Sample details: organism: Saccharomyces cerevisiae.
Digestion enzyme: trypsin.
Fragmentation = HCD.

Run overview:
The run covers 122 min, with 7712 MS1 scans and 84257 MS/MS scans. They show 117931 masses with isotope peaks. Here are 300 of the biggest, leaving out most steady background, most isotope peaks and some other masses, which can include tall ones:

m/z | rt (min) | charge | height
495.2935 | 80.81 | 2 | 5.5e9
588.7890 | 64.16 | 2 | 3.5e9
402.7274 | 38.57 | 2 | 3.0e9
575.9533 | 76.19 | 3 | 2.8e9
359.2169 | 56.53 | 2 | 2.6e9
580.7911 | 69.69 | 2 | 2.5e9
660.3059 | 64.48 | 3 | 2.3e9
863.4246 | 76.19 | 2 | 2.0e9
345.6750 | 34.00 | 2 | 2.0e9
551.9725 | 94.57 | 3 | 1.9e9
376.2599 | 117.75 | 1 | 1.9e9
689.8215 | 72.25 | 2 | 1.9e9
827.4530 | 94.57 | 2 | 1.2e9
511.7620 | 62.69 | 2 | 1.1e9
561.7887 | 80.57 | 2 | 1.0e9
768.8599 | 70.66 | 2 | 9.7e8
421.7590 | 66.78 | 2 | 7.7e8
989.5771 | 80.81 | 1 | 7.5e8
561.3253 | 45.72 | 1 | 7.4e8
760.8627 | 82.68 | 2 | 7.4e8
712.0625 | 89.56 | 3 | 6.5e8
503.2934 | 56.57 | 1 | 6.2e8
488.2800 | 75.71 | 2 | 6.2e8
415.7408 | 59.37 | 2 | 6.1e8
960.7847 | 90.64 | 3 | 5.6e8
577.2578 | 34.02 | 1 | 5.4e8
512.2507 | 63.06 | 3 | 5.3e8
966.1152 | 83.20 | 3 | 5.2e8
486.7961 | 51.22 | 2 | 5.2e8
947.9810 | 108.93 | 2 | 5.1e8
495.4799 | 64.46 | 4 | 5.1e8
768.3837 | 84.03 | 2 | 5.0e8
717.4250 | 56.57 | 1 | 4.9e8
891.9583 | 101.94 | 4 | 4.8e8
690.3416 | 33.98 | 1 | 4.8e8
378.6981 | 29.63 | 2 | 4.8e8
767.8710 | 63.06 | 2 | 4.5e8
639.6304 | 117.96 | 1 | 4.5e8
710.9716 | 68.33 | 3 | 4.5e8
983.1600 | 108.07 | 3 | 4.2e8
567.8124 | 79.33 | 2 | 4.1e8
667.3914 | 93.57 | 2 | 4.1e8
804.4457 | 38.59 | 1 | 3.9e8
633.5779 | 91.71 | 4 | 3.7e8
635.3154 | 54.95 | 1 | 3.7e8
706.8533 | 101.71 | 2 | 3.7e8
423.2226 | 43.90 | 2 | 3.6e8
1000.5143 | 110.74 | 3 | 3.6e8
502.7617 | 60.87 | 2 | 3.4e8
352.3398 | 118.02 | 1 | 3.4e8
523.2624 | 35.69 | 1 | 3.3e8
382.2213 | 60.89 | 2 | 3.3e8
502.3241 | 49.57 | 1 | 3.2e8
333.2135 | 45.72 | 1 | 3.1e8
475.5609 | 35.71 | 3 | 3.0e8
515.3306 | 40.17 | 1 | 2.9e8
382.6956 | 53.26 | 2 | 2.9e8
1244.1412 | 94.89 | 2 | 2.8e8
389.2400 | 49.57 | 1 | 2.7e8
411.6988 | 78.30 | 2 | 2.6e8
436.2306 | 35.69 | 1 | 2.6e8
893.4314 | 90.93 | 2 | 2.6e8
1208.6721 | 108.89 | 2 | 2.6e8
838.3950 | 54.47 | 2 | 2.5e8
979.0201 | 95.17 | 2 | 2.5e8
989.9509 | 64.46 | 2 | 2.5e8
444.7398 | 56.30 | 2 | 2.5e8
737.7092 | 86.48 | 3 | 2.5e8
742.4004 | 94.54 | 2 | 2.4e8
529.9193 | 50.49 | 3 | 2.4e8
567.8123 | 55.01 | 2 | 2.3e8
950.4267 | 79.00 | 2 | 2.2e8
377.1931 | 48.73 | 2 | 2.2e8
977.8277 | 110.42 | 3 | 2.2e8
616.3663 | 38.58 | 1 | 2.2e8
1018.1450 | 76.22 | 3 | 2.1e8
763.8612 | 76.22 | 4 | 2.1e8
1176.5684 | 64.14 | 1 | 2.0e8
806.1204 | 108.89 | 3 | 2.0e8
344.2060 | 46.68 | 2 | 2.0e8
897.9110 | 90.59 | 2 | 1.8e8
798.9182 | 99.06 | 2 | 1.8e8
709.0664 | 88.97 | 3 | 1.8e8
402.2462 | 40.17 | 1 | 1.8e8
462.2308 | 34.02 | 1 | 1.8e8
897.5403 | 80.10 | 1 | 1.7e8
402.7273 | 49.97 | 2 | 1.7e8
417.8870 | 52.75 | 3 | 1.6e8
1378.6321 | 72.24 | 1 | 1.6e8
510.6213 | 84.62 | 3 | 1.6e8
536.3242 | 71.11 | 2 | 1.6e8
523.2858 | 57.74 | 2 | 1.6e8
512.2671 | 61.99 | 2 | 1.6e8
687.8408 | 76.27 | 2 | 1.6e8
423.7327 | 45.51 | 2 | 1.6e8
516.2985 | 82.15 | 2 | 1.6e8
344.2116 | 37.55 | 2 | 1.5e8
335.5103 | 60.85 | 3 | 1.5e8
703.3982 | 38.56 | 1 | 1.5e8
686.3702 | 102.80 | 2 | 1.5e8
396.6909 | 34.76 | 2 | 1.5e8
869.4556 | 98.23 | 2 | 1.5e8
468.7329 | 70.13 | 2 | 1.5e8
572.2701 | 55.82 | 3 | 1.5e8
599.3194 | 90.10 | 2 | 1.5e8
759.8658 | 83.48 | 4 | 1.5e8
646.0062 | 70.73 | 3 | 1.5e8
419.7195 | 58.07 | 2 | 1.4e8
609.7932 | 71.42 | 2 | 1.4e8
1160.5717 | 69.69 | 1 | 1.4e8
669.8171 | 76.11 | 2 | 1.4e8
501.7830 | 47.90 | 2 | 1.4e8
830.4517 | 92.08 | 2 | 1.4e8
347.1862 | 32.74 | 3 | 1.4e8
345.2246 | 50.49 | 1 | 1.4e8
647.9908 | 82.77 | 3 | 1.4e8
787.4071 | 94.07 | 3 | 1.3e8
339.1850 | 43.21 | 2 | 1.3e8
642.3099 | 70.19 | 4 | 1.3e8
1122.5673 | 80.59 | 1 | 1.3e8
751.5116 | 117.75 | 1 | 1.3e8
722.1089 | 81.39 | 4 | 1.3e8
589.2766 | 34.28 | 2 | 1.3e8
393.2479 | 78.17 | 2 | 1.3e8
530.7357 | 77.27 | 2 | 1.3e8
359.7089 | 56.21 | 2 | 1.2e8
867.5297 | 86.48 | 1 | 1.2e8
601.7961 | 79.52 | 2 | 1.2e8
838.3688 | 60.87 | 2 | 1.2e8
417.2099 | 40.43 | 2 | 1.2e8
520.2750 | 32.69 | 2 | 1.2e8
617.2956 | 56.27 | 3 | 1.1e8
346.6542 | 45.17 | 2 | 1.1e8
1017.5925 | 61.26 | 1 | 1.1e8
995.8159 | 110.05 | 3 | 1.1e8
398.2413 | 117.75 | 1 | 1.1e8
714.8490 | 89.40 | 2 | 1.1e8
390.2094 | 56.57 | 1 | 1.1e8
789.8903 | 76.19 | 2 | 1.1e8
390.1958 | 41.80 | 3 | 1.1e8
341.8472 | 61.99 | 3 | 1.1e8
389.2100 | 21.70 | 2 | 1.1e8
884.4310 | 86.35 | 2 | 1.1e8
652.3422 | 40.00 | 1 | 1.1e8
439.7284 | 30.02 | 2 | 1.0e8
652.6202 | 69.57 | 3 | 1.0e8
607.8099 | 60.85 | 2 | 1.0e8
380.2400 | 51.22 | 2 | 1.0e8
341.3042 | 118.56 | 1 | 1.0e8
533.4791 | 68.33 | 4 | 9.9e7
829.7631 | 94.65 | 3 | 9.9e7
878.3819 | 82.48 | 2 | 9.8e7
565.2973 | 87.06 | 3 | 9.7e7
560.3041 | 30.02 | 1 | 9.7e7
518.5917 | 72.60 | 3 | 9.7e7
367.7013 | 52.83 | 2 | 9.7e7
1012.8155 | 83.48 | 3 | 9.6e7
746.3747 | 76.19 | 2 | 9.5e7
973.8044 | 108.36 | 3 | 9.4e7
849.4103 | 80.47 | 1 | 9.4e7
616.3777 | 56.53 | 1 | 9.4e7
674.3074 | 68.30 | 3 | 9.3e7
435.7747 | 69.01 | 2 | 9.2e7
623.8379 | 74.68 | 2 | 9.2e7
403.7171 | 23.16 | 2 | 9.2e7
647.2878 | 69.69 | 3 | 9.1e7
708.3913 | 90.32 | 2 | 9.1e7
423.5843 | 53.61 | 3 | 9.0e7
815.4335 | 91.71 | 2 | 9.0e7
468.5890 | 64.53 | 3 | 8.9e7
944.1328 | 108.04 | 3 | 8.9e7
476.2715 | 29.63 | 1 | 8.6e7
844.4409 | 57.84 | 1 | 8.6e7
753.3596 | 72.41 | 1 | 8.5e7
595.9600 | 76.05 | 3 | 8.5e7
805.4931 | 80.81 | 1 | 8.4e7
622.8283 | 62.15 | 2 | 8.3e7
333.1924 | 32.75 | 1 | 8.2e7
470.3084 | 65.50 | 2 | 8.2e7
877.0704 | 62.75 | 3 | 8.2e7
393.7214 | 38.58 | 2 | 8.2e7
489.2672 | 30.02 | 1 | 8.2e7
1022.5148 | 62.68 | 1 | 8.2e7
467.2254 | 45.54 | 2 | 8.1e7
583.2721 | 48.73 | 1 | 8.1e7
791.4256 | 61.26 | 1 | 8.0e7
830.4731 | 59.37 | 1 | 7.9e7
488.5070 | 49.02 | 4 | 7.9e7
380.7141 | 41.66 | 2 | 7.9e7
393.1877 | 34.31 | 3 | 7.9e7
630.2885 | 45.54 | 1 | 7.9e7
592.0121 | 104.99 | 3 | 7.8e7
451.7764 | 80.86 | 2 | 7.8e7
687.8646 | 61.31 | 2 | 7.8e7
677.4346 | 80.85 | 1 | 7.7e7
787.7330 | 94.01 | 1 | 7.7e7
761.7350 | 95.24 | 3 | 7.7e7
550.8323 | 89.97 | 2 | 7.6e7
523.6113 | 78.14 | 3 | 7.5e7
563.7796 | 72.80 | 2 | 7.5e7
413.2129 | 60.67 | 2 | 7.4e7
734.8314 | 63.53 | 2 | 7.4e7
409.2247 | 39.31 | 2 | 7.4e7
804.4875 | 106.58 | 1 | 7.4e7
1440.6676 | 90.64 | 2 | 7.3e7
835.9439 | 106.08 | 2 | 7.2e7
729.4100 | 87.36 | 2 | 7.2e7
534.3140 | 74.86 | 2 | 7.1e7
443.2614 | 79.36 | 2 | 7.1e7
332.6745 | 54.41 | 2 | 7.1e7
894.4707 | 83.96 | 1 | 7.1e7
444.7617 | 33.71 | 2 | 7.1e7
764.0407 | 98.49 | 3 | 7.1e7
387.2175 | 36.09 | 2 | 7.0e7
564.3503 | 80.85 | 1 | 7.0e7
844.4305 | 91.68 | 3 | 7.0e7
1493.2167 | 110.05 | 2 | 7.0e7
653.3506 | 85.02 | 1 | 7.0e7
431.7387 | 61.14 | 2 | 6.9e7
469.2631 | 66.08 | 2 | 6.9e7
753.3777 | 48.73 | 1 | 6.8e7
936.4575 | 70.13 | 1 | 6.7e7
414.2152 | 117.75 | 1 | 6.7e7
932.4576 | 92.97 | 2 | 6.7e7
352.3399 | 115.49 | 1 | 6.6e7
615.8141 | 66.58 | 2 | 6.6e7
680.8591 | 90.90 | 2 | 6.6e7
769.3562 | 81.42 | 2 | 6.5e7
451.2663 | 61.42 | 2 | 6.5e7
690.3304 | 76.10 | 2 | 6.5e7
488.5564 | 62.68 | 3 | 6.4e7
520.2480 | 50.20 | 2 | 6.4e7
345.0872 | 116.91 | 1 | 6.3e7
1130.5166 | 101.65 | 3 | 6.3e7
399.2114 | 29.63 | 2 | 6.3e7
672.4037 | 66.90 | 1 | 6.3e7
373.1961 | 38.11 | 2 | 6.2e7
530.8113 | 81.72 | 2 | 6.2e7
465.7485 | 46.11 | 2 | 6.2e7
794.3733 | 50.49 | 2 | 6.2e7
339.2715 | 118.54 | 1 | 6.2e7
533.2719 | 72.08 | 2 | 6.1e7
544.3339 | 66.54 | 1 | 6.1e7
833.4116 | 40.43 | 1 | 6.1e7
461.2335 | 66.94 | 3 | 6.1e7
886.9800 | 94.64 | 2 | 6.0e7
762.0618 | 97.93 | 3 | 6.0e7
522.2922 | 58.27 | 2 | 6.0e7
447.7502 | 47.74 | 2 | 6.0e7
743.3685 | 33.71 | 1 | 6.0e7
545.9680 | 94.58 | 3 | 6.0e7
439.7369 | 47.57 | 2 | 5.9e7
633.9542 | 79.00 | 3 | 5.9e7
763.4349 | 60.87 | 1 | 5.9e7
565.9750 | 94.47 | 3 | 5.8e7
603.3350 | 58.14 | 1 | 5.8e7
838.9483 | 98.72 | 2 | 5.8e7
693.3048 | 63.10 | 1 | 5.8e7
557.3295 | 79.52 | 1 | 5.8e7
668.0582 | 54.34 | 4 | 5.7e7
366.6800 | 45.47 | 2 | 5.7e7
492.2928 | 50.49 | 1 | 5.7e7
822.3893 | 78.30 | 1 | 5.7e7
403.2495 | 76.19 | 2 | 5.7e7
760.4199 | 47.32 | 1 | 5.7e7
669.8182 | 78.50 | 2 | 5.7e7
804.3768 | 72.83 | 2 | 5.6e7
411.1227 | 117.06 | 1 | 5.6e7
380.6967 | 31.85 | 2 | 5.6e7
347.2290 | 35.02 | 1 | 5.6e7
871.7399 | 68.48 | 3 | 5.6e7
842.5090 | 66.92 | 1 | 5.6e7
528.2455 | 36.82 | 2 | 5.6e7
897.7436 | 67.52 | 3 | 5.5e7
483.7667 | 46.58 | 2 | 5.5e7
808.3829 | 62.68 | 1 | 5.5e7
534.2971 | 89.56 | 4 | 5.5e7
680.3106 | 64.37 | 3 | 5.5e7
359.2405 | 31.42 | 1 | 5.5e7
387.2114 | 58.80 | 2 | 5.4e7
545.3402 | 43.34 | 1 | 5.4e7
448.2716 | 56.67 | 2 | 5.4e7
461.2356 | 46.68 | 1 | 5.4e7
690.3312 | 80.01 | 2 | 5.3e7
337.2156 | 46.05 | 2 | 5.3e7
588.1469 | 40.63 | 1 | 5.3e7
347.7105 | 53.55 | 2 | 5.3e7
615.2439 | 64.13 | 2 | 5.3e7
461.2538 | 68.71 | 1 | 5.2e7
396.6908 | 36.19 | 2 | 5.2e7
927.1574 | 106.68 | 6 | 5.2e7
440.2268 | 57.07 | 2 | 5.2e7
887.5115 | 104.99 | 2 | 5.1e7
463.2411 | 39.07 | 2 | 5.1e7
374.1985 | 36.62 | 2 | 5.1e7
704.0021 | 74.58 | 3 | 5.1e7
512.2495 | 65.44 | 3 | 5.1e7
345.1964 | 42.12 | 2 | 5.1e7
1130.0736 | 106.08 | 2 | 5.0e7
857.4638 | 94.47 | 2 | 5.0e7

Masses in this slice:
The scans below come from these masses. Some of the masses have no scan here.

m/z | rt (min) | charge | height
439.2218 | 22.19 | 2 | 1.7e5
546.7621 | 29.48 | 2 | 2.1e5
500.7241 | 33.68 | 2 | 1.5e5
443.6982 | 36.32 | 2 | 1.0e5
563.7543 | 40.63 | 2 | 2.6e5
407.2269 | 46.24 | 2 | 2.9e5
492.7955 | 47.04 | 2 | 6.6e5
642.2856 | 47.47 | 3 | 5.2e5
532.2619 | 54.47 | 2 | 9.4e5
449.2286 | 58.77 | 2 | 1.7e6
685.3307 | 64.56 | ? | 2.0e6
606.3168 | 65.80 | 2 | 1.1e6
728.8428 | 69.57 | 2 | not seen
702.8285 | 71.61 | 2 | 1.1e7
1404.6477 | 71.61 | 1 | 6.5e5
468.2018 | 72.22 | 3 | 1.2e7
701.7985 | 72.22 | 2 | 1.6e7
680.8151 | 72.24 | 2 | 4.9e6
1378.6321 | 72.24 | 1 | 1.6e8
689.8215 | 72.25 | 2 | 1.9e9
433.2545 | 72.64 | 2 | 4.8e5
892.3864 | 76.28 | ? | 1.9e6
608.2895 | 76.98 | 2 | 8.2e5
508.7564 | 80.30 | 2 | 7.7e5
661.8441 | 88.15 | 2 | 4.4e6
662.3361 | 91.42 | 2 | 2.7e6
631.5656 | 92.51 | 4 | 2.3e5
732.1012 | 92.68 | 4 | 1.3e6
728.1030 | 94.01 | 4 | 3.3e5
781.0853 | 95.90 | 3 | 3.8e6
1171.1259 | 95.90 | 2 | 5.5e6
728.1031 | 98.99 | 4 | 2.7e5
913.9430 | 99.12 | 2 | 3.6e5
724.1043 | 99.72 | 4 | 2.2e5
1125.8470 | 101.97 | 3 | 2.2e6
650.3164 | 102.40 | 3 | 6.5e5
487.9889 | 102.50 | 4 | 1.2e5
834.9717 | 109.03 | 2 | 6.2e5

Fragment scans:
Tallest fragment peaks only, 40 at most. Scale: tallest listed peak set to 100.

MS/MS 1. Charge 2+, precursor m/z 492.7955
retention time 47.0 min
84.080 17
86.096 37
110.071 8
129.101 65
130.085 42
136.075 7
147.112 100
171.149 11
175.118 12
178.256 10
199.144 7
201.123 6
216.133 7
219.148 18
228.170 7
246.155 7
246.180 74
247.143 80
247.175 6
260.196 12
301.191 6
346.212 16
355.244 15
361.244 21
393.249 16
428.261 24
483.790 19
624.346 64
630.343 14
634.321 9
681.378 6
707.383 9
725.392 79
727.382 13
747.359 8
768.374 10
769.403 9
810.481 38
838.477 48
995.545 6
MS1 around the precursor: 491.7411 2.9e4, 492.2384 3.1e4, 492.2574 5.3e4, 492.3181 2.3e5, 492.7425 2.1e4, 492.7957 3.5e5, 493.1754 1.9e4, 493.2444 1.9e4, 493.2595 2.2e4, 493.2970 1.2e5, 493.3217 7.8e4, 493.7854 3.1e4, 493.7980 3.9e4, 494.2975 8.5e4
Leading candidate: VVRPGDTIK
Posterior probability: 0.99
Fragment assignments: {"147.112": "y1", "725.392": "b7", "129.101": "y1-H2O", "624.346": "b6", "838.477": "b8", "130.085": "y1-NH3", "810.481": "a8", "86.096": "immonium L/I", "361.244": "y3", "483.790": "precursor-H2O++", "84.080": "immonium K-NH3", "355.244": "b3", "630.343": "y6", "260.196": "y2", "171.149": "a2", "707.383": "b7-H2O", "246.155": "b5-H2O++", "199.144": "b2"}

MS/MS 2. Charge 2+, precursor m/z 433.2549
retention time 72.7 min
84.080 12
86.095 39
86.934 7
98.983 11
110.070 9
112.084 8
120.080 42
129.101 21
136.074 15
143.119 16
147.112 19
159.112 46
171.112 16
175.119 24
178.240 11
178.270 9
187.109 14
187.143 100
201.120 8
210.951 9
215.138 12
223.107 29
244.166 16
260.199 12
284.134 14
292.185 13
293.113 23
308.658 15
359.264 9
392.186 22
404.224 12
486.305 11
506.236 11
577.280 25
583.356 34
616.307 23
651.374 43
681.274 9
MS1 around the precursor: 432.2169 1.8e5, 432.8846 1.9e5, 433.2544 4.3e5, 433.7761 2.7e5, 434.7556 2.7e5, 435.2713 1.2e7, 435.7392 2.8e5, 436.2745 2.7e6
Leading candidate: TIYEVIK
Posterior probability: 0.45
Fragment assignments: {"187.143": "a2", "651.374": "y5", "86.095": "immonium L/I", "129.101": "y1-H2O", "147.112": "y1", "136.074": "immonium Y", "215.138": "b2", "84.080": "immonium K-NH3", "260.199": "y2", "359.264": "y3"}

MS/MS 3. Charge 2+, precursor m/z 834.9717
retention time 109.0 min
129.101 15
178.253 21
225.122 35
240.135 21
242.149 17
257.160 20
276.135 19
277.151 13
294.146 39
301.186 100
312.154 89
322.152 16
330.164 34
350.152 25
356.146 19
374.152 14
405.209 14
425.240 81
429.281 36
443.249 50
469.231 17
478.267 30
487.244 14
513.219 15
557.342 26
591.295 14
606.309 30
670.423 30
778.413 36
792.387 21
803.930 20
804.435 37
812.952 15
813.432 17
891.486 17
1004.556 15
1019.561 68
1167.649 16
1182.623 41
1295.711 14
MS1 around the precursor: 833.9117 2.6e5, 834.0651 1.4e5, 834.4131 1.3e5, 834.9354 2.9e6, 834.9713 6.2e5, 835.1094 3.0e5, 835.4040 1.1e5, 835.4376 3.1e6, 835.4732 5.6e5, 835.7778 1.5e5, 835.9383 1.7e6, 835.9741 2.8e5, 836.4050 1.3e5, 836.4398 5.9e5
Leading candidate: LIFQYLLGATAPSFK
Posterior probability: 0.90
Fragment assignments: {"778.413": "y8", "478.267": "y4", "891.486": "y9", "1167.649": "y11", "1295.711": "y12", "277.151": "y2-NH3"}

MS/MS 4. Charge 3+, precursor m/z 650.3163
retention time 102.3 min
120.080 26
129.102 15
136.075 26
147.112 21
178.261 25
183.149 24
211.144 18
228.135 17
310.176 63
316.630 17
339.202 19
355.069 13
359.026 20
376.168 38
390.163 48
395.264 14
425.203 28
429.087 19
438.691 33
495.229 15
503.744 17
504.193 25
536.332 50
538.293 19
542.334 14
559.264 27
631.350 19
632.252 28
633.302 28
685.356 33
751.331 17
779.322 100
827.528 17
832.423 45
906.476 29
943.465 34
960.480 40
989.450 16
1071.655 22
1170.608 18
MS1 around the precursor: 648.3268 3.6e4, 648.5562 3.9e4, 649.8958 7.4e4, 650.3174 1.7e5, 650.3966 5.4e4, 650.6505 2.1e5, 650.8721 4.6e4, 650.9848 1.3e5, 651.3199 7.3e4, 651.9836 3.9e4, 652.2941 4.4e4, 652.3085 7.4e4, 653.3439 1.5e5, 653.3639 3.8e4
Leading candidate: DGGHHQFPLQFFIDYK
Posterior probability: 0.99
Fragment assignments: {"779.322": "b7", "310.176": "y2", "390.163": "b7++", "832.423": "y6", "960.480": "y7", "943.465": "y7-NH3", "685.356": "y5", "438.691": "b8++", "425.203": "y3", "632.252": "b6", "559.264": "b10++", "120.080": "immonium F", "136.075": "immonium Y", "504.193": "b5", "183.149": "internal PL-CO", "147.112": "y1", "339.202": "internal PLQ", "538.293": "y4", "1170.608": "y9", "211.144": "internal PL", "751.331": "a7", "316.630": "b6++", "989.450": "b9", "495.229": "b9++", "129.102": "y1-H2O"}

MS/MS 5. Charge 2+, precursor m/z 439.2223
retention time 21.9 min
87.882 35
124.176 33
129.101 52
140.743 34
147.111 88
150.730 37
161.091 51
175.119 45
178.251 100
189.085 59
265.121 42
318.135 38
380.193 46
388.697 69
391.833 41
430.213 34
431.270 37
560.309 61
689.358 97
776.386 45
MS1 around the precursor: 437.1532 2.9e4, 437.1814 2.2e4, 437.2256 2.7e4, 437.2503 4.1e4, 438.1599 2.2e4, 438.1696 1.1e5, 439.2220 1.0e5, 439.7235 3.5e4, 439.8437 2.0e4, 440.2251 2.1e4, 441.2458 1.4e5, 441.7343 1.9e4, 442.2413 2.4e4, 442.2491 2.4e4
Leading candidate: TSEEQRK
Posterior probability: 0.99
Fragment assignments: {"689.358": "y5", "147.111": "y1", "388.697": "y6++", "560.309": "y4", "189.085": "b2", "129.101": "y1-H2O", "161.091": "a2", "776.386": "y6", "318.135": "b3", "431.270": "y3", "430.213": "precursor-H2O++"}

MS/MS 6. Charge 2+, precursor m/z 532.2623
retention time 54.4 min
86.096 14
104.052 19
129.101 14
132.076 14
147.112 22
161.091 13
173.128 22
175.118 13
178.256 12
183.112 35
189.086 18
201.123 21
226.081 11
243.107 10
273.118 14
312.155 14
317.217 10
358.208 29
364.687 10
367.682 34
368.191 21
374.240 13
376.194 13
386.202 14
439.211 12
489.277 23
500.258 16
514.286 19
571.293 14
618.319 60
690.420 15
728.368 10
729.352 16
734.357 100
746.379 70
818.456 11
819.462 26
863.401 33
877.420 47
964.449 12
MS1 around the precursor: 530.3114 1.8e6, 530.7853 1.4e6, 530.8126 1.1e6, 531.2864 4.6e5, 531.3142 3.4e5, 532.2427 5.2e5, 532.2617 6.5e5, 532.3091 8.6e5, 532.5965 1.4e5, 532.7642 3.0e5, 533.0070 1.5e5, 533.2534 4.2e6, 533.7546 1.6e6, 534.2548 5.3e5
Leading candidate: VTEPNNFSR
Posterior probability: 0.99
Fragment assignments: {"734.357": "y6", "183.112": "b2-H2O", "367.682": "y6++", "863.401": "y7", "173.128": "a2", "201.123": "b2", "312.155": "b3-H2O", "175.118": "y1", "964.449": "y8"}
Another precursor seems to contribute: STMQELNSR, charge 2, m/z 533.25; its peaks: b2 189.086, y3 376.194, y4 489.277, y5 618.319, y6 746.379, y7 877.420

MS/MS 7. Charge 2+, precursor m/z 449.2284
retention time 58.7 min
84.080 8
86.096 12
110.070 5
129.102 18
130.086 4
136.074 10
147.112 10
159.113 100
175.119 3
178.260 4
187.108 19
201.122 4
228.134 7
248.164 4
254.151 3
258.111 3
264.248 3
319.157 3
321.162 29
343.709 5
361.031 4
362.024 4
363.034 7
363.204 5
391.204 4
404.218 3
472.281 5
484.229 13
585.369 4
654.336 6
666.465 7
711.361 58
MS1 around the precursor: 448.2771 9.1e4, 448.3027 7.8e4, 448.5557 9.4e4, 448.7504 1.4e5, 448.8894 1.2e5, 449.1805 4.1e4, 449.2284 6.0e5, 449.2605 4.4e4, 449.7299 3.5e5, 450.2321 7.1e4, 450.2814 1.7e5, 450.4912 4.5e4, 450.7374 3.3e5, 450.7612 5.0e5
Leading candidate: SVGGLYC[+71.0371]K
Posterior probability: 0.90
Fragment assignments: {"159.113": "a2", "711.361": "y6", "321.162": "y2", "187.108": "b2", "129.102": "y1-H2O", "484.229": "y3", "86.096": "immonium L/I", "136.074": "immonium Y", "147.112": "y1", "84.080": "immonium K-NH3", "654.336": "y5", "391.204": "internal GGLY", "130.086": "y1-NH3", "319.157": "y5-NH3++"}

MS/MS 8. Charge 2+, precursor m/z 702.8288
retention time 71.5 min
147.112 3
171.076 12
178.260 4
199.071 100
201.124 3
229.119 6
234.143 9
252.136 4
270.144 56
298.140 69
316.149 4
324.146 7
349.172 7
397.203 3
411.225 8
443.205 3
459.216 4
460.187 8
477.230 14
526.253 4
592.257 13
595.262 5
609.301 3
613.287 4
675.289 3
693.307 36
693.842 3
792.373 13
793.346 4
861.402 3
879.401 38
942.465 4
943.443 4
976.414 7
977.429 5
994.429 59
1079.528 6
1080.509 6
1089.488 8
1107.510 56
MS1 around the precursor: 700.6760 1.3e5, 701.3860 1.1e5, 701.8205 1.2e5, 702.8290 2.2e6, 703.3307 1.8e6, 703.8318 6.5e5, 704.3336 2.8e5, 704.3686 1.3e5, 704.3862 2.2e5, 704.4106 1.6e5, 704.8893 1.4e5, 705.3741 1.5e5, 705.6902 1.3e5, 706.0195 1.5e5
Leading candidate: [+26.0157]-DGVLDSVTDQDSK
Posterior probability: 0.90
Fragment assignments: {"199.071": "b2", "298.140": "b3", "994.429": "y9", "1107.510": "y10", "270.144": "a3", "879.401": "y8", "693.307": "y6", "477.230": "y4", "792.373": "y7", "592.257": "y5", "171.076": "a2", "234.143": "y2", "1089.488": "y10-H2O", "411.225": "b4", "349.172": "y3", "976.414": "y9-H2O", "229.119": "internal LD", "595.262": "b6-H2O", "459.216": "y4-H2O", "613.287": "b6", "526.253": "b5", "316.149": "internal LDS", "675.289": "y6-H2O", "861.402": "y8-H2O", "147.112": "y1", "201.124": "internal VT"}

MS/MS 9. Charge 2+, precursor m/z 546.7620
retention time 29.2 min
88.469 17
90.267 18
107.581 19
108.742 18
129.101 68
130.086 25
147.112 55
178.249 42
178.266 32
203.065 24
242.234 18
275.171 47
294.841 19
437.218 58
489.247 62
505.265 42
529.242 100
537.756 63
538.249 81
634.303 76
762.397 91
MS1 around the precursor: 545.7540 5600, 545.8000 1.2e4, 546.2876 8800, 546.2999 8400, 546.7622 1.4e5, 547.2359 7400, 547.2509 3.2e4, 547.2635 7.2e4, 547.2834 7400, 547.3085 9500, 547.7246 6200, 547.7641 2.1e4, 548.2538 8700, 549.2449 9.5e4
Leading candidate: DSQKETEGAK
Posterior probability: 0.99
Fragment assignments: {"762.397": "y7", "538.249": "precursor-NH3++", "634.303": "y6", "129.101": "y1-H2O", "537.756": "precursor-H2O++", "489.247": "y9++", "437.218": "y8-NH3++", "147.112": "y1", "275.171": "y3", "505.265": "y5", "130.086": "y1-NH3", "203.065": "b2"}

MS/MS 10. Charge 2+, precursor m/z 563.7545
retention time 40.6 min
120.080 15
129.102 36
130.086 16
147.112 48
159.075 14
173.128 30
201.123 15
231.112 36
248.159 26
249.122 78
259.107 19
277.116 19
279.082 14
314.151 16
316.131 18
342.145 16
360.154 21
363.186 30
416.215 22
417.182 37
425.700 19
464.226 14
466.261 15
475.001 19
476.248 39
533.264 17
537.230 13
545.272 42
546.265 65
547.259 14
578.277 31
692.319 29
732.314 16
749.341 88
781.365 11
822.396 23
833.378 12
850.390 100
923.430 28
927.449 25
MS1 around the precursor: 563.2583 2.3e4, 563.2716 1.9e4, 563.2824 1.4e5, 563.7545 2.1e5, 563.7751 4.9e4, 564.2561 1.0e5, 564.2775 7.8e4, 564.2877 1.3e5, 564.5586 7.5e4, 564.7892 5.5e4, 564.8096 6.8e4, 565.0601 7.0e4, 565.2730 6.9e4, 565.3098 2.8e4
Leading candidate: EFTGNSQSEK
Posterior probability: 0.99
Fragment assignments: {"850.390": "y8", "749.341": "y7", "249.122": "a2", "147.112": "y1", "417.182": "b4-H2O", "129.102": "y1-H2O", "578.277": "y5", "363.186": "y3", "692.319": "y6", "360.154": "b3-H2O", "259.107": "b2-H2O", "425.700": "y8++", "277.116": "b2", "732.314": "y7-NH3", "130.086": "y1-NH3", "120.080": "immonium F", "159.075": "internal TG"}

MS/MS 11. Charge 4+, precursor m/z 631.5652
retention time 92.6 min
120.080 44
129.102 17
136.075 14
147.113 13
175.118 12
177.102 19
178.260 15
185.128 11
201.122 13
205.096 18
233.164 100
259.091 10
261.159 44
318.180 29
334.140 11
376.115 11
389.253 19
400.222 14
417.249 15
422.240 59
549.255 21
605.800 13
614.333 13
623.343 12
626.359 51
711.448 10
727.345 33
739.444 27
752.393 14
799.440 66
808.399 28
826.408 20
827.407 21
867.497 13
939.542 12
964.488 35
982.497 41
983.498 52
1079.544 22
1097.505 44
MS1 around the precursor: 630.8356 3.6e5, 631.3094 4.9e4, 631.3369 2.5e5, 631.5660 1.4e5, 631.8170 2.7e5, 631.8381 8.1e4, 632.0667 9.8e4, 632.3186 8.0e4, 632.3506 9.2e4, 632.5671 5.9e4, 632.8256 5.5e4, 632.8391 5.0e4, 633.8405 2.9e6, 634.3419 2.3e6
Leading candidate: LRGELGLQAMEDLPEEEITDHK
Posterior probability: 0.90
Fragment assignments: {"626.359": "b6", "1097.505": "y9", "739.444": "b7", "549.255": "y9++", "129.102": "y1-H2O", "605.800": "y10++", "867.497": "b8", "147.113": "y1", "711.448": "a7"}

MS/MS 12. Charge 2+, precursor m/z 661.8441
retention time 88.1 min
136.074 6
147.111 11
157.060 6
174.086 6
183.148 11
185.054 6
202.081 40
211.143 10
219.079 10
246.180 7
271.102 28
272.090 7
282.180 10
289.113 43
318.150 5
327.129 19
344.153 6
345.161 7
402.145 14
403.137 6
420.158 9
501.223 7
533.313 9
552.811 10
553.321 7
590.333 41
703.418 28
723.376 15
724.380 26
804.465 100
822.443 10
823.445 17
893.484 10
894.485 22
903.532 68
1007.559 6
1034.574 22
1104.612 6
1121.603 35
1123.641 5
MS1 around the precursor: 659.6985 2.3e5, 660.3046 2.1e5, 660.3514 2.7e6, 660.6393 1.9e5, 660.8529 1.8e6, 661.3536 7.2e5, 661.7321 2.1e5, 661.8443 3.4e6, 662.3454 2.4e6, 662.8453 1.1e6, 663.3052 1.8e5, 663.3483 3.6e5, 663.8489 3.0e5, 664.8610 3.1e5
Leading candidate: SNSMVTLGC[+71.0371]LVK
Posterior probability: 0.90
Fragment assignments: {"804.465": "y7", "903.532": "y8", "289.113": "b3", "590.333": "y5", "202.081": "b2", "1121.603": "y10", "271.102": "b3-H2O", "703.418": "y6", "1034.574": "y9", "402.145": "b4-H2O", "147.111": "y1", "219.079": "internal SM", "533.313": "y4", "420.158": "b4", "345.161": "internal LGC[+71.0371]", "246.180": "y2", "272.090": "b3-NH3", "174.086": "a2", "185.054": "b2-NH3", "318.150": "internal SMV"}

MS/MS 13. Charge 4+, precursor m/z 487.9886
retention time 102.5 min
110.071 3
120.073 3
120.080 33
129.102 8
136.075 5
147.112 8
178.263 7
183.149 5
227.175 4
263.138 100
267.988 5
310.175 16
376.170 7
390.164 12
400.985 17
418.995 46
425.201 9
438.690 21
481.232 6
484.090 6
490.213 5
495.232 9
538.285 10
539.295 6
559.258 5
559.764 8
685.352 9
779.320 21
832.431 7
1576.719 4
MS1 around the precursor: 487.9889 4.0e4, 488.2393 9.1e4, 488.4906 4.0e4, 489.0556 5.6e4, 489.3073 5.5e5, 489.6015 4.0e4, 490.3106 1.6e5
The same neutral mass as scan 4, in a different charge state and at about the same time. Recurring here: scan 4's b9++, b10++, y1, y2, y3, y4, y5 and y6.
Leading candidate: DGGHHQFPLQFFIDYK
Posterior probability: 0.99
Fragment assignments: {"120.080": "immonium F", "438.690": "b8++", "779.320": "b7", "310.175": "y2", "390.164": "b7++", "538.285": "y4", "425.201": "y3", "495.232": "b9++", "685.352": "y5", "129.102": "y1-H2O", "147.112": "y1", "832.431": "y6", "136.075": "immonium Y", "559.258": "b10++", "110.071": "immonium H"}

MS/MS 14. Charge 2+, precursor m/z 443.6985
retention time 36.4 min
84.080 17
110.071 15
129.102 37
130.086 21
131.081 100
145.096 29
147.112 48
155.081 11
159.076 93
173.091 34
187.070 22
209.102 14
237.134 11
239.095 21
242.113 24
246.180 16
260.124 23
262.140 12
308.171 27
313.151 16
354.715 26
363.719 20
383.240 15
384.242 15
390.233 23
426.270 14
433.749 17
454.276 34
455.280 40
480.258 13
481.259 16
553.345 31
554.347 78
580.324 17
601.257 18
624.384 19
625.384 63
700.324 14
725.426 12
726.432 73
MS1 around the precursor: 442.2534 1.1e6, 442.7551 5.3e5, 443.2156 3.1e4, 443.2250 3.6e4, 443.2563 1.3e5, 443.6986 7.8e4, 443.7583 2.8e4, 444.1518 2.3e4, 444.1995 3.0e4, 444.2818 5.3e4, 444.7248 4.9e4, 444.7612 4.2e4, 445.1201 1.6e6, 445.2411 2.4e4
Leading candidate: GEVSHDDK
Posterior probability: 0.70
Fragment assignments: {"159.076": "a2", "147.112": "y1", "129.102": "y1-H2O", "187.070": "b2", "130.086": "y1-NH3", "601.257": "y5", "84.080": "immonium K-NH3", "110.071": "immonium H", "700.324": "y6", "262.140": "y2"}

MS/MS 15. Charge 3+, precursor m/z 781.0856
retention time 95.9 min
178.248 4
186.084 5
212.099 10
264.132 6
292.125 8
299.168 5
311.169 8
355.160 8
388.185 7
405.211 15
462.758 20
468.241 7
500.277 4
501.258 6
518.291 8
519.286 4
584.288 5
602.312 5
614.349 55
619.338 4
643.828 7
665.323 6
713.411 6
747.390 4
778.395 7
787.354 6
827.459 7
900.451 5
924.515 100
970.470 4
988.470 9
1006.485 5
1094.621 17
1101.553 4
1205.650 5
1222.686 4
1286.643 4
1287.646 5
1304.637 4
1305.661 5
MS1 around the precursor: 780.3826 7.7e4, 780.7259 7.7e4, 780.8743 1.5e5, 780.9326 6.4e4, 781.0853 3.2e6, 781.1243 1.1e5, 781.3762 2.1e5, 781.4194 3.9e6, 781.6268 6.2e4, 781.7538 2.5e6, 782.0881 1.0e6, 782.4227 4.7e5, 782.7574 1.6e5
Leading candidate: QYLITQN[+0.9840]GSIQGLPNVPQELK
Posterior probability: 0.85
Fragment assignments: {"924.515": "y8", "614.349": "y5", "462.758": "y8++", "1094.621": "y10", "405.211": "b3", "988.470": "b9-H2O", "518.291": "b4", "355.160": "internal PQE", "292.125": "b2", "311.169": "internal PNV", "827.459": "y7", "388.185": "b3-NH3", "468.241": "internal PQEL", "713.411": "y6", "264.132": "a2", "501.258": "b4-NH3", "665.323": "internal PNVPQE", "1006.485": "b9", "1205.650": "y11-NH3", "1287.646": "b12-NH3", "602.312": "b5-NH3", "299.168": "y5-NH3++", "1304.637": "b12", "500.277": "b4-H2O", "619.338": "b5", "747.390": "b6", "1222.686": "y11", "1101.553": "b10-H2O", "1286.643": "b12-H2O"}

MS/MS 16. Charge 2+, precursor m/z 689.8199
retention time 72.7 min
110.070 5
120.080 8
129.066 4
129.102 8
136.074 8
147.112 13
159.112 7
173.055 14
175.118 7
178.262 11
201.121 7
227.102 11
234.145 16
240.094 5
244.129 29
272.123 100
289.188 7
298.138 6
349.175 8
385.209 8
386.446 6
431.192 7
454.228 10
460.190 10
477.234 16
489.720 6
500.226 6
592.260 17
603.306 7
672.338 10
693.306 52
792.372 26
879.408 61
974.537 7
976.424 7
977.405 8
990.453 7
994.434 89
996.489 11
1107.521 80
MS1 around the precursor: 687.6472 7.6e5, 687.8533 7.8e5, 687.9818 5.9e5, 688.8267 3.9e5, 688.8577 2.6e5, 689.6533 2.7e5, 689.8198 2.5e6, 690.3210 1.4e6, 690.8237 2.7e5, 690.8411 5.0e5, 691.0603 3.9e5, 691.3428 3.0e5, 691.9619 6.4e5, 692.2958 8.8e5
Relative to scan 8, the neutral mass is about 26.02 Da lighter. Shared peaks include that scan's y3, y4, y5, y6, y7, y8, y9 and y10. Shifted by that mass: that scan's b2 to 173.055, b3 to 272.123, b4 to 385.209, b5 to 500.226.
Leading candidate: DGVLDSVTDQDSK
Posterior probability: 0.99
Fragment assignments: {"272.123": "b3", "994.434": "y9", "1107.521": "y10", "879.408": "y8", "693.306": "y6", "244.129": "a3", "792.372": "y7", "592.260": "y5", "234.145": "y2", "477.234": "y4", "173.055": "b2", "147.112": "y1", "349.175": "y3", "129.102": "y1-H2O", "385.209": "b4", "977.405": "y9-NH3", "976.424": "y9-H2O", "500.226": "b5"}

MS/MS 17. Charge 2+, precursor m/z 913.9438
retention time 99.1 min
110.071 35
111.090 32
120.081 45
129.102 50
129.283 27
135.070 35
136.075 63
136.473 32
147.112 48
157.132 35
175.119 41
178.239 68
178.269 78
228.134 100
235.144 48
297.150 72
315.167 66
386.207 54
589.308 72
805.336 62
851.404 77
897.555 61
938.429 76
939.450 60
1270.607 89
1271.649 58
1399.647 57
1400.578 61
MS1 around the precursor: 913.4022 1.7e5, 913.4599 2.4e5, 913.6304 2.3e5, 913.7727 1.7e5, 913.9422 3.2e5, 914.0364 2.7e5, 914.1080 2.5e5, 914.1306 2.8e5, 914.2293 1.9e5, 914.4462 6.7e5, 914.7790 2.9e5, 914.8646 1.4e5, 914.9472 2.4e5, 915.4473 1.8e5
Leading candidate: LNSIEANFSFDELAEK
Posterior probability: 0.99
Fragment assignments: {"228.134": "b2", "1270.607": "y11", "851.404": "y7", "938.429": "y8", "297.150": "b3-H2O", "589.308": "y5", "315.167": "b3", "1399.647": "y12", "129.102": "y1-H2O", "147.112": "y1", "120.081": "immonium F"}

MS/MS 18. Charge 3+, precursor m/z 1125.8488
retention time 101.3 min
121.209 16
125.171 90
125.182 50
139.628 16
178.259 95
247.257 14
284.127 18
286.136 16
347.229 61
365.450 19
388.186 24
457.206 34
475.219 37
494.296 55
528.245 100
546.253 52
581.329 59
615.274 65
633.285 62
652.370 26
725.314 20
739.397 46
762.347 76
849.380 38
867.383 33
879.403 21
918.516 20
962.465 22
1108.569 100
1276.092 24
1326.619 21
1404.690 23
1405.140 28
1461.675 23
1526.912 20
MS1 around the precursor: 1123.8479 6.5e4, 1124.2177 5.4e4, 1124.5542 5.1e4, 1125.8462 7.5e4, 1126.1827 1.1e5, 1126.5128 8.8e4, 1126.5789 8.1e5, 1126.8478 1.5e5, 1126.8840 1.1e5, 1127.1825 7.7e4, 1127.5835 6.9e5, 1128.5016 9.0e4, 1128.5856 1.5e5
Leading candidate: no confident match

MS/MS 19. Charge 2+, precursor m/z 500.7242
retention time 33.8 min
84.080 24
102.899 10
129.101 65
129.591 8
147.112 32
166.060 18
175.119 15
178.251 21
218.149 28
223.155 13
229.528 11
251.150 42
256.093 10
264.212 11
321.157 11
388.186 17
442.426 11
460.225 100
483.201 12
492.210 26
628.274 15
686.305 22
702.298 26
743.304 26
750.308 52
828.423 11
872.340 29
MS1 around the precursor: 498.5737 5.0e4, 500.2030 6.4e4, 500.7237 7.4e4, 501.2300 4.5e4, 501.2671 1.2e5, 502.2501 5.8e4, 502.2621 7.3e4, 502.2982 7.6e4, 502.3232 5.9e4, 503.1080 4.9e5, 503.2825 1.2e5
Leading candidate: KEDYGSC[+71.0371]K
Posterior probability: 0.90
Fragment assignments: {"129.101": "y1-H2O", "147.112": "y1", "872.340": "y7", "492.210": "precursor-NH3++", "743.304": "y6", "84.080": "immonium K-NH3", "628.274": "y5", "321.157": "y2"}

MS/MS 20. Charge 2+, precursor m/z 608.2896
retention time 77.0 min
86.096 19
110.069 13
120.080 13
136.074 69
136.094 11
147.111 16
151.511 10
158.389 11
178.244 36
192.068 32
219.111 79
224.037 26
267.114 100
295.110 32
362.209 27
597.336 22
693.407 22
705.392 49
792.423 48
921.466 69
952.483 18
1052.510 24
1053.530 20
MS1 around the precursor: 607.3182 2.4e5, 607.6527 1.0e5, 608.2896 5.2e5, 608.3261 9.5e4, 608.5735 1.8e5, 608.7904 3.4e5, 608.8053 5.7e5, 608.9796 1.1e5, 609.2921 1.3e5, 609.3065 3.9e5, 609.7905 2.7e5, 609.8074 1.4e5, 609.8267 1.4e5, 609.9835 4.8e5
Leading candidate: YMESPFVNTK
Posterior probability: 0.99
Fragment assignments: {"267.114": "a2", "136.074": "immonium Y", "921.466": "y8", "705.392": "y6", "792.423": "y7", "295.110": "b2", "1052.510": "y9", "147.111": "y1", "120.080": "immonium F"}

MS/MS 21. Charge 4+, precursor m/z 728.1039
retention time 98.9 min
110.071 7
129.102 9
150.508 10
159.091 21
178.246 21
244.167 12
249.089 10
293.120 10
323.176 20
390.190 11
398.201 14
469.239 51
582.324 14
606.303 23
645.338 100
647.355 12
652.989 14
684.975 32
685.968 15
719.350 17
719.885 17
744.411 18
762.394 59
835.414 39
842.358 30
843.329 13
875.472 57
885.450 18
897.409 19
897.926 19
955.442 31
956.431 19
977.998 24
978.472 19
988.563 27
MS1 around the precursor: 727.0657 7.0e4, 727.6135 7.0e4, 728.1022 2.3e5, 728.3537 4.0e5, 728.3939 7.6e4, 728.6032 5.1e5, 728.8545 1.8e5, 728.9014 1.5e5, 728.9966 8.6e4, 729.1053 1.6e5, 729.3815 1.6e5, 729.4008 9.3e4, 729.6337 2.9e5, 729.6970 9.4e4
Leading candidate: TM[+15.9949]NHNDLIWVHDYHLM[+15.9949]LVPEMLR
Posterior probability: 0.90
Fragment assignments: {"645.338": "y5", "835.414": "y13++", "684.975": "b16+++", "955.442": "b8", "842.358": "b7", "977.998": "y15++", "159.091": "immonium W", "323.176": "y5++", "744.411": "y6", "249.089": "b2", "110.071": "immonium H"}

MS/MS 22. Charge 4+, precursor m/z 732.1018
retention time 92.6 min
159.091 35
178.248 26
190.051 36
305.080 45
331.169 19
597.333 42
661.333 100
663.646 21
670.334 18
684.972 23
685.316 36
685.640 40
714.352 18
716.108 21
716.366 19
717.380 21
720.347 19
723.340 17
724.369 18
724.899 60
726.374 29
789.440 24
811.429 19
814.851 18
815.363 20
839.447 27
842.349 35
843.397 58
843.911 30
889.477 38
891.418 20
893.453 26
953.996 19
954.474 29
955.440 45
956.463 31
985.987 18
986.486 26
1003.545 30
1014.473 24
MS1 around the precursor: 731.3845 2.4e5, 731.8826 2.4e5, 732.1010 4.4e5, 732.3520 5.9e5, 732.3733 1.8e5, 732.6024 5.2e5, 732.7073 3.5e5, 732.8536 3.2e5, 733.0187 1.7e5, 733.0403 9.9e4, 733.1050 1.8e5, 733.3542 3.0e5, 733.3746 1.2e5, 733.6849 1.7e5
Leading candidate: no peptide assigned

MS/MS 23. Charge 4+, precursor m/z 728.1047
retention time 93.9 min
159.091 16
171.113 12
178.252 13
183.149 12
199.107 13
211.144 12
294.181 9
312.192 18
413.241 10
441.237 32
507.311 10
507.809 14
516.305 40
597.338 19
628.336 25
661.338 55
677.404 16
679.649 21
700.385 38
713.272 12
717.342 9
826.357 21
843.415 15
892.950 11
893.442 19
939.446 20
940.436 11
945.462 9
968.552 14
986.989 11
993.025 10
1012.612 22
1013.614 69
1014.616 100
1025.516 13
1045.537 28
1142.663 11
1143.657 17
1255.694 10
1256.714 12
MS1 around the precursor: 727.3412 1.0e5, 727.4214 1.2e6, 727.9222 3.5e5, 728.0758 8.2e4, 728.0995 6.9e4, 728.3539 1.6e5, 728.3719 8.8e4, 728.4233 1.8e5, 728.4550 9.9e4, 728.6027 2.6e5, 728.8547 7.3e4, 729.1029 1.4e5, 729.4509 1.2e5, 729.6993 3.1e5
Leading candidate: TMNHNDLIWVHDYHLM[+15.9949]LVPEM[+15.9949]LR
Posterior probability: 0.90
Fragment assignments: {"661.338": "y5", "679.649": "b16+++", "826.357": "b7", "939.446": "b8", "597.338": "y5-CH4SO", "159.091": "immonium W", "843.415": "y13++", "713.272": "b6", "892.950": "y14++", "717.342": "b17+++"}

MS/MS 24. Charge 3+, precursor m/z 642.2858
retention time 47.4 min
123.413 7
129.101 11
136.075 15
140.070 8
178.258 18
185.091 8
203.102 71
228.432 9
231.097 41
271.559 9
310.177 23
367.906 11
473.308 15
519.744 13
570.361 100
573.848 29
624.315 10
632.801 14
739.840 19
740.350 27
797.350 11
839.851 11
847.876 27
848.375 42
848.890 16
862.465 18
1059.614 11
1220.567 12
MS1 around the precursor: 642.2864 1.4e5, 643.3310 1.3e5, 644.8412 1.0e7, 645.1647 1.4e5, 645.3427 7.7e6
Leading candidate: TETDSGNNDEYEPPTKK
Posterior probability: 0.90
Fragment assignments: {"570.361": "y5", "203.102": "a2", "848.375": "y15++ isotope", "231.097": "b2", "847.876": "y15++", "739.840": "y13++", "862.465": "y7", "136.075": "immonium Y", "473.308": "y4", "1220.567": "y10", "797.350": "y14++", "129.101": "y1-H2O"}

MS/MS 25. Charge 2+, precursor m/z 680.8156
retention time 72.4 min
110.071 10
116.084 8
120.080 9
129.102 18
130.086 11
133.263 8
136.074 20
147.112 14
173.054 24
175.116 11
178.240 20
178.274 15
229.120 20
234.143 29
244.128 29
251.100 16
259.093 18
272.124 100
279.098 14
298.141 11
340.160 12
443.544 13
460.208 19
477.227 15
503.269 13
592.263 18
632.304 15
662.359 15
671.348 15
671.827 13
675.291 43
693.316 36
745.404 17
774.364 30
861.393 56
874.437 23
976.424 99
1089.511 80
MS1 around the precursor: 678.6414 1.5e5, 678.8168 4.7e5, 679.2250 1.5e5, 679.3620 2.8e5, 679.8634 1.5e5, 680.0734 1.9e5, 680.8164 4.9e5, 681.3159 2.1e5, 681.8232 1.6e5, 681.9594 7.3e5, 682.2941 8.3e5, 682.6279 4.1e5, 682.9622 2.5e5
Relative to scan 16, the neutral mass is about 18.01 Da lighter. The peaks in common include scan 16's b2, b3, y1, y2, y4 and y5. Shifted by that mass: scan 16's y6 to 675.291, y7 to 774.364, y8 to 861.393, y9 to 976.424, y10 to 1089.511.
Leading candidate: DGVLDSVT[-18.0106]DQDSK
Posterior probability: 0.80
Also possible: DGVLDSVTD[-18.0106]QDSK [0.10]
The peaks do not settle the modification site.
Fragment assignments (top candidate): {"272.124": "b3", "976.424": "y9", "1089.511": "y10", "861.393": "y8", "675.291": "y6", "774.364": "y7", "234.143": "y2", "244.128": "a3", "173.054": "b2", "229.120": "internal LD", "460.208": "y4-NH3", "129.102": "y1-H2O", "592.263": "y5", "477.227": "y4", "147.112": "y1", "130.086": "y1-NH3", "298.141": "internal VT[-18.0106]D"}

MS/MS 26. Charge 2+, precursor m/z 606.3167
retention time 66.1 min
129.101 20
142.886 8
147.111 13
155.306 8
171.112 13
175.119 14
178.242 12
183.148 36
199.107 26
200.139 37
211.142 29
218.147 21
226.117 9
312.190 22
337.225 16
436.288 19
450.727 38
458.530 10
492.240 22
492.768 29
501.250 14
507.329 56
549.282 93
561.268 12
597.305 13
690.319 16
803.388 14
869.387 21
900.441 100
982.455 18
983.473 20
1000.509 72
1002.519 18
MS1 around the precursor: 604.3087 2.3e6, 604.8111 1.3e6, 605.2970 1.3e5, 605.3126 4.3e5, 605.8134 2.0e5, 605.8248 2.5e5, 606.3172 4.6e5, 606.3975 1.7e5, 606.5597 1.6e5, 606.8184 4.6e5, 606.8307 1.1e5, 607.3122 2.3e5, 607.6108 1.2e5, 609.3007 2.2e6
Leading candidate: LPTPLENNDAK
Posterior probability: 0.99
Fragment assignments: {"900.441": "y8", "450.727": "y8++", "200.139": "y2-H2O", "183.148": "a2", "211.142": "b2", "199.107": "internal PT", "492.240": "y9-H2O++", "312.190": "b3", "218.147": "y2", "129.101": "y1-H2O", "983.473": "y9-H2O", "690.319": "y6", "803.388": "y7", "501.250": "y9++", "171.112": "internal PT-CO", "597.305": "precursor-H2O++", "147.111": "y1", "561.268": "y5"}

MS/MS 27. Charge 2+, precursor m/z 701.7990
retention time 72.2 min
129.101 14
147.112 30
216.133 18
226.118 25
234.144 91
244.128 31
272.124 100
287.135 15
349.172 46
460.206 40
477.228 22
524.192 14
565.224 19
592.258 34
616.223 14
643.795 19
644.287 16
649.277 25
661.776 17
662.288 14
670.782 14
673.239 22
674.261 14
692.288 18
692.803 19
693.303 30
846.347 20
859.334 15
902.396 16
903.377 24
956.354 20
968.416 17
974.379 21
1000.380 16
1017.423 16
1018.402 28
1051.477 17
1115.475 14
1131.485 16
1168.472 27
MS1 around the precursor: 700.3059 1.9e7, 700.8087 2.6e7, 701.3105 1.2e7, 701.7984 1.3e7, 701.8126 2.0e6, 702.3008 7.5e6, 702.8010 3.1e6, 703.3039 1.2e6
Relative to scan 16, this peptide measures about 23.96 Da heavier. Recurring here: that scan's b3, y1, y2, y3, y4, y5 and y6. Shifted by that mass: that scan's b5 to 524.192, y9 to 1018.402, y10 to 1131.485.
Leading candidate: DGVLDSVTDQDSK, carrying an aluminium ion in place of three protons (+23.958 Da) at an undetermined site
Posterior probability: 0.90
Fragment assignments: {"272.124": "b3", "234.144": "y2", "349.172": "y3", "460.206": "y4-NH3", "592.258": "y5", "244.128": "a3", "147.112": "y1", "693.303": "y6", "1018.402": "y9", "477.228": "y4", "692.803": "precursor-H2O++", "692.288": "b7-H2O", "216.133": "y2-H2O", "1131.485": "y10", "644.287": "y12++", "1000.380": "y9-H2O", "129.101": "y1-H2O", "524.192": "b5"}

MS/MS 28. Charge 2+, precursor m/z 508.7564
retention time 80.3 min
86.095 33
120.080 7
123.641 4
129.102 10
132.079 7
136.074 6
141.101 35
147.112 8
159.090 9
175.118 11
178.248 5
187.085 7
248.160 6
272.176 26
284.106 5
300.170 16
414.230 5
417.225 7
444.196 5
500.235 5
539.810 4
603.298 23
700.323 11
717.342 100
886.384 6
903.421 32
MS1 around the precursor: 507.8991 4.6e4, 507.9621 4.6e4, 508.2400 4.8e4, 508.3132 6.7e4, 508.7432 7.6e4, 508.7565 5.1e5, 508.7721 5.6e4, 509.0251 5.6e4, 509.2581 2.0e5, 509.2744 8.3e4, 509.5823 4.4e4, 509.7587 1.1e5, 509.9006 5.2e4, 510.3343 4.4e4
Leading candidate: IWNWQNR
Posterior probability: 0.99
Fragment assignments: {"717.342": "y5", "86.095": "immonium L/I", "903.421": "y6", "272.176": "a2", "603.298": "y4", "300.170": "b2", "175.118": "y1", "159.090": "immonium W"}

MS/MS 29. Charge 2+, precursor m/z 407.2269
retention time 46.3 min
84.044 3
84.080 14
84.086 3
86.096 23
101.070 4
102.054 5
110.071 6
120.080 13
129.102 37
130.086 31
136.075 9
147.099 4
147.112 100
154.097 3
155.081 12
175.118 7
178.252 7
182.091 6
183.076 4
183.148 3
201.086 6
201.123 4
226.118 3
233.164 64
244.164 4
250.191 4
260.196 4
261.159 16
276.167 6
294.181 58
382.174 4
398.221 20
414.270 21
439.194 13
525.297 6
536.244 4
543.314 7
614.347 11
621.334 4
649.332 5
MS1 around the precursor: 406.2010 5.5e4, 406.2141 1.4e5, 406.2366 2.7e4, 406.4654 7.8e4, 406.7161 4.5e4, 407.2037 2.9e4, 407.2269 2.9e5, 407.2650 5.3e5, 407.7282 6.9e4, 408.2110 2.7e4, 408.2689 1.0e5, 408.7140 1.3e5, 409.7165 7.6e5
Leading candidate: QAAEGPLK
Posterior probability: 0.99
Fragment assignments: {"147.112": "y1", "129.102": "y1-H2O", "130.086": "y1-NH3", "86.096": "immonium L/I", "414.270": "y4", "398.221": "precursor-H2O++", "84.080": "immonium K-NH3", "439.194": "b5-H2O", "155.081": "internal GP", "614.347": "y6", "543.314": "y5", "182.091": "b2-H2O", "525.297": "y5-H2O", "201.086": "internal AE", "649.332": "b7-H2O", "102.054": "immonium E", "536.244": "b6-H2O", "260.196": "y2", "101.070": "a1", "382.174": "b4-H2O", "183.076": "b2-NH3", "84.044": "immonium E-H2O"}

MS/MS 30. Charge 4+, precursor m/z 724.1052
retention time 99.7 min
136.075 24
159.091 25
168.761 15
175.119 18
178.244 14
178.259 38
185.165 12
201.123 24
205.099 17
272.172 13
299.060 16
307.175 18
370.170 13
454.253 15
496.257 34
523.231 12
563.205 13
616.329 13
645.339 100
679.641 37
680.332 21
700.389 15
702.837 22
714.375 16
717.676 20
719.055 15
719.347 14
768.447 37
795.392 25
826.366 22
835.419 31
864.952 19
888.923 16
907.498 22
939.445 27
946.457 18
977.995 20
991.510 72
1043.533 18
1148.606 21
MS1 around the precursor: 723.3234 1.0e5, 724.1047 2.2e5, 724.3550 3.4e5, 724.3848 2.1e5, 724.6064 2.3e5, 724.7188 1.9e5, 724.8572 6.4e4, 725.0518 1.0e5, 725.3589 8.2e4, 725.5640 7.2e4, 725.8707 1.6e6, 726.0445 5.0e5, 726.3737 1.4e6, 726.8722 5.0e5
Compared with scan 21, the neutral mass is about 15.99 Da lighter. The peaks in common include that scan's y5, y13++ and y15++. Moved by the same mass, divided by the ion's charge: scan 21's b7 to 826.366, b8 to 939.445, b16+++ to 679.641.
Leading candidate: TMNHNDLIWVHDYHLM[+15.9949]LVPEMLR
Posterior probability: 0.90
Fragment assignments: {"645.339": "y5", "679.641": "b16+++", "835.419": "y13++", "939.445": "b8", "159.091": "immonium W", "136.075": "immonium Y", "826.366": "b7", "1148.606": "y18++", "977.995": "y15++", "175.119": "y1", "205.099": "a2", "888.923": "b14++"}

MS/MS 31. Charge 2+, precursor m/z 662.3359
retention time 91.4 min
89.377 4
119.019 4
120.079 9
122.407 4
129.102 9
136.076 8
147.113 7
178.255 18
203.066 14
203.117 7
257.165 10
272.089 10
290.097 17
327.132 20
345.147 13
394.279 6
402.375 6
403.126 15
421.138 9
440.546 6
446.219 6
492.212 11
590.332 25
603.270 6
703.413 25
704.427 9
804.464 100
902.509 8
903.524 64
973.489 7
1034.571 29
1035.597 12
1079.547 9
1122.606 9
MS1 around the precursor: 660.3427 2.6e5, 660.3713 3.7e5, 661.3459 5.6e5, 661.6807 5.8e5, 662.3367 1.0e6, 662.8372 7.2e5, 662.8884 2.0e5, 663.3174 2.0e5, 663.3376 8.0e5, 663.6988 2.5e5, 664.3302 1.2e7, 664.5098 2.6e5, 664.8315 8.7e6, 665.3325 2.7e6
Compared with scan 12, the neutral mass is about 0.98 Da heavier. Recurring here: that scan's y1, y5, y6, y7, y8 and y9. Moved by the same mass: that scan's b2 to 203.066, b3 to 290.097, b4 to 421.138.
Leading candidate: SN[+0.9840]SMVTLGC[+71.0371]LVK
Posterior probability: 0.90
Fragment assignments: {"804.464": "y7", "903.524": "y8", "1034.571": "y9", "590.332": "y5", "703.413": "y6", "290.097": "b3", "403.126": "b4-H2O", "203.066": "b2", "272.089": "b3-H2O", "129.102": "y1-H2O", "421.138": "b4", "147.113": "y1"}

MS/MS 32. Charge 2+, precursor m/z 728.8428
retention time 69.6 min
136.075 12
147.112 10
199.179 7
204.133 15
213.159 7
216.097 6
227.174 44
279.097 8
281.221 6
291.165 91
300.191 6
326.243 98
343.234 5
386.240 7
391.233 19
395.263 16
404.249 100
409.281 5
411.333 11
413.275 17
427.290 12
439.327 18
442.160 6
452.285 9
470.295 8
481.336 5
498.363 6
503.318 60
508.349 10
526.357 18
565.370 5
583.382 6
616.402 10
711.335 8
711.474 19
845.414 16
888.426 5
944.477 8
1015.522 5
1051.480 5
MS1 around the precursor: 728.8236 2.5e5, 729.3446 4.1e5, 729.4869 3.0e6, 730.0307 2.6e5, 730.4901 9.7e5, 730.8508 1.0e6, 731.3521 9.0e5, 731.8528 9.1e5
Leading candidate: YDYAVAEQC[+71.0371]PVK
Posterior probability: 0.90
Fragment assignments: {"845.414": "y7", "136.075": "immonium Y", "147.112": "y1", "279.097": "b2", "944.477": "y8", "442.160": "b3", "343.234": "y3", "1015.522": "y9"}

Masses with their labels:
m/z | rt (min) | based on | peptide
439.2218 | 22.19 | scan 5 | TSEEQRK
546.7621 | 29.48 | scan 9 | DSQKETEGAK
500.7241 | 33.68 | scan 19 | KEDYGSC[+71.0371]K
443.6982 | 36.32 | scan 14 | GEVSHDDK (uncertain)
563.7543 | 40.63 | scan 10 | EFTGNSQSEK
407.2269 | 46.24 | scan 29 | QAAEGPLK
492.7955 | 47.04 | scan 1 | VVRPGDTIK
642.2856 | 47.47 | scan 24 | TETDSGNNDEYEPPTKK
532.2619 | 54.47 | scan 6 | VTEPNNFSR
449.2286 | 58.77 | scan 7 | SVGGLYC[+71.0371]K
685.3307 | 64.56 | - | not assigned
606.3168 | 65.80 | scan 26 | LPTPLENNDAK
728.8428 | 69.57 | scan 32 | YDYAVAEQC[+71.0371]PVK
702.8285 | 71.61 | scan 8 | [+26.0157]-DGVLDSVTDQDSK
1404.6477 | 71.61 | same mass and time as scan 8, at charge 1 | [+26.0157]-DGVLDSVTDQDSK
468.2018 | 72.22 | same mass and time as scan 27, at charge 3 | DGVLDSVTDQDSK with an aluminium ion in place of three protons (+23.958 Da) (unlocalised)
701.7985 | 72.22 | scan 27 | DGVLDSVTDQDSK and an aluminium ion in place of three protons (+23.958 Da), position not fixed by the fragments
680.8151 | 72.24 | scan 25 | DGVLDSVT[-18.0106]DQDSK (site uncertain)
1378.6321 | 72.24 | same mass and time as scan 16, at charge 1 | DGVLDSVTDQDSK
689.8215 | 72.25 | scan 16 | DGVLDSVTDQDSK
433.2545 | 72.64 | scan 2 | TIYEVIK (only a guess)
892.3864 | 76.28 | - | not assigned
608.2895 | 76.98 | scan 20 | YMESPFVNTK
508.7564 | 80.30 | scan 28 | IWNWQNR
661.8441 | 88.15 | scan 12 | SNSMVTLGC[+71.0371]LVK
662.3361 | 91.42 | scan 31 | SN[+0.9840]SMVTLGC[+71.0371]LVK
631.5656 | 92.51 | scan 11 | LRGELGLQAMEDLPEEEITDHK
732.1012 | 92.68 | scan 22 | not assigned
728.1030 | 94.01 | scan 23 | TMNHNDLIWVHDYHLM[+15.9949]LVPEM[+15.9949]LR
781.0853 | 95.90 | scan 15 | QYLITQN[+0.9840]GSIQGLPNVPQELK
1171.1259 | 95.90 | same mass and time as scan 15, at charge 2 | QYLITQN[+0.9840]GSIQGLPNVPQELK
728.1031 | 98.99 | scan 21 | TM[+15.9949]NHNDLIWVHDYHLM[+15.9949]LVPEMLR
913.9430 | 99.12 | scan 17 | LNSIEANFSFDELAEK
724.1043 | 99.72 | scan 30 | TMNHNDLIWVHDYHLM[+15.9949]LVPEMLR
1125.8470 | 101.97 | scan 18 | not assigned
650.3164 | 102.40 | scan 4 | DGGHHQFPLQFFIDYK
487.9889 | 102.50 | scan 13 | DGGHHQFPLQFFIDYK
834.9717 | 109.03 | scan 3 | LIFQYLLGATAPSFK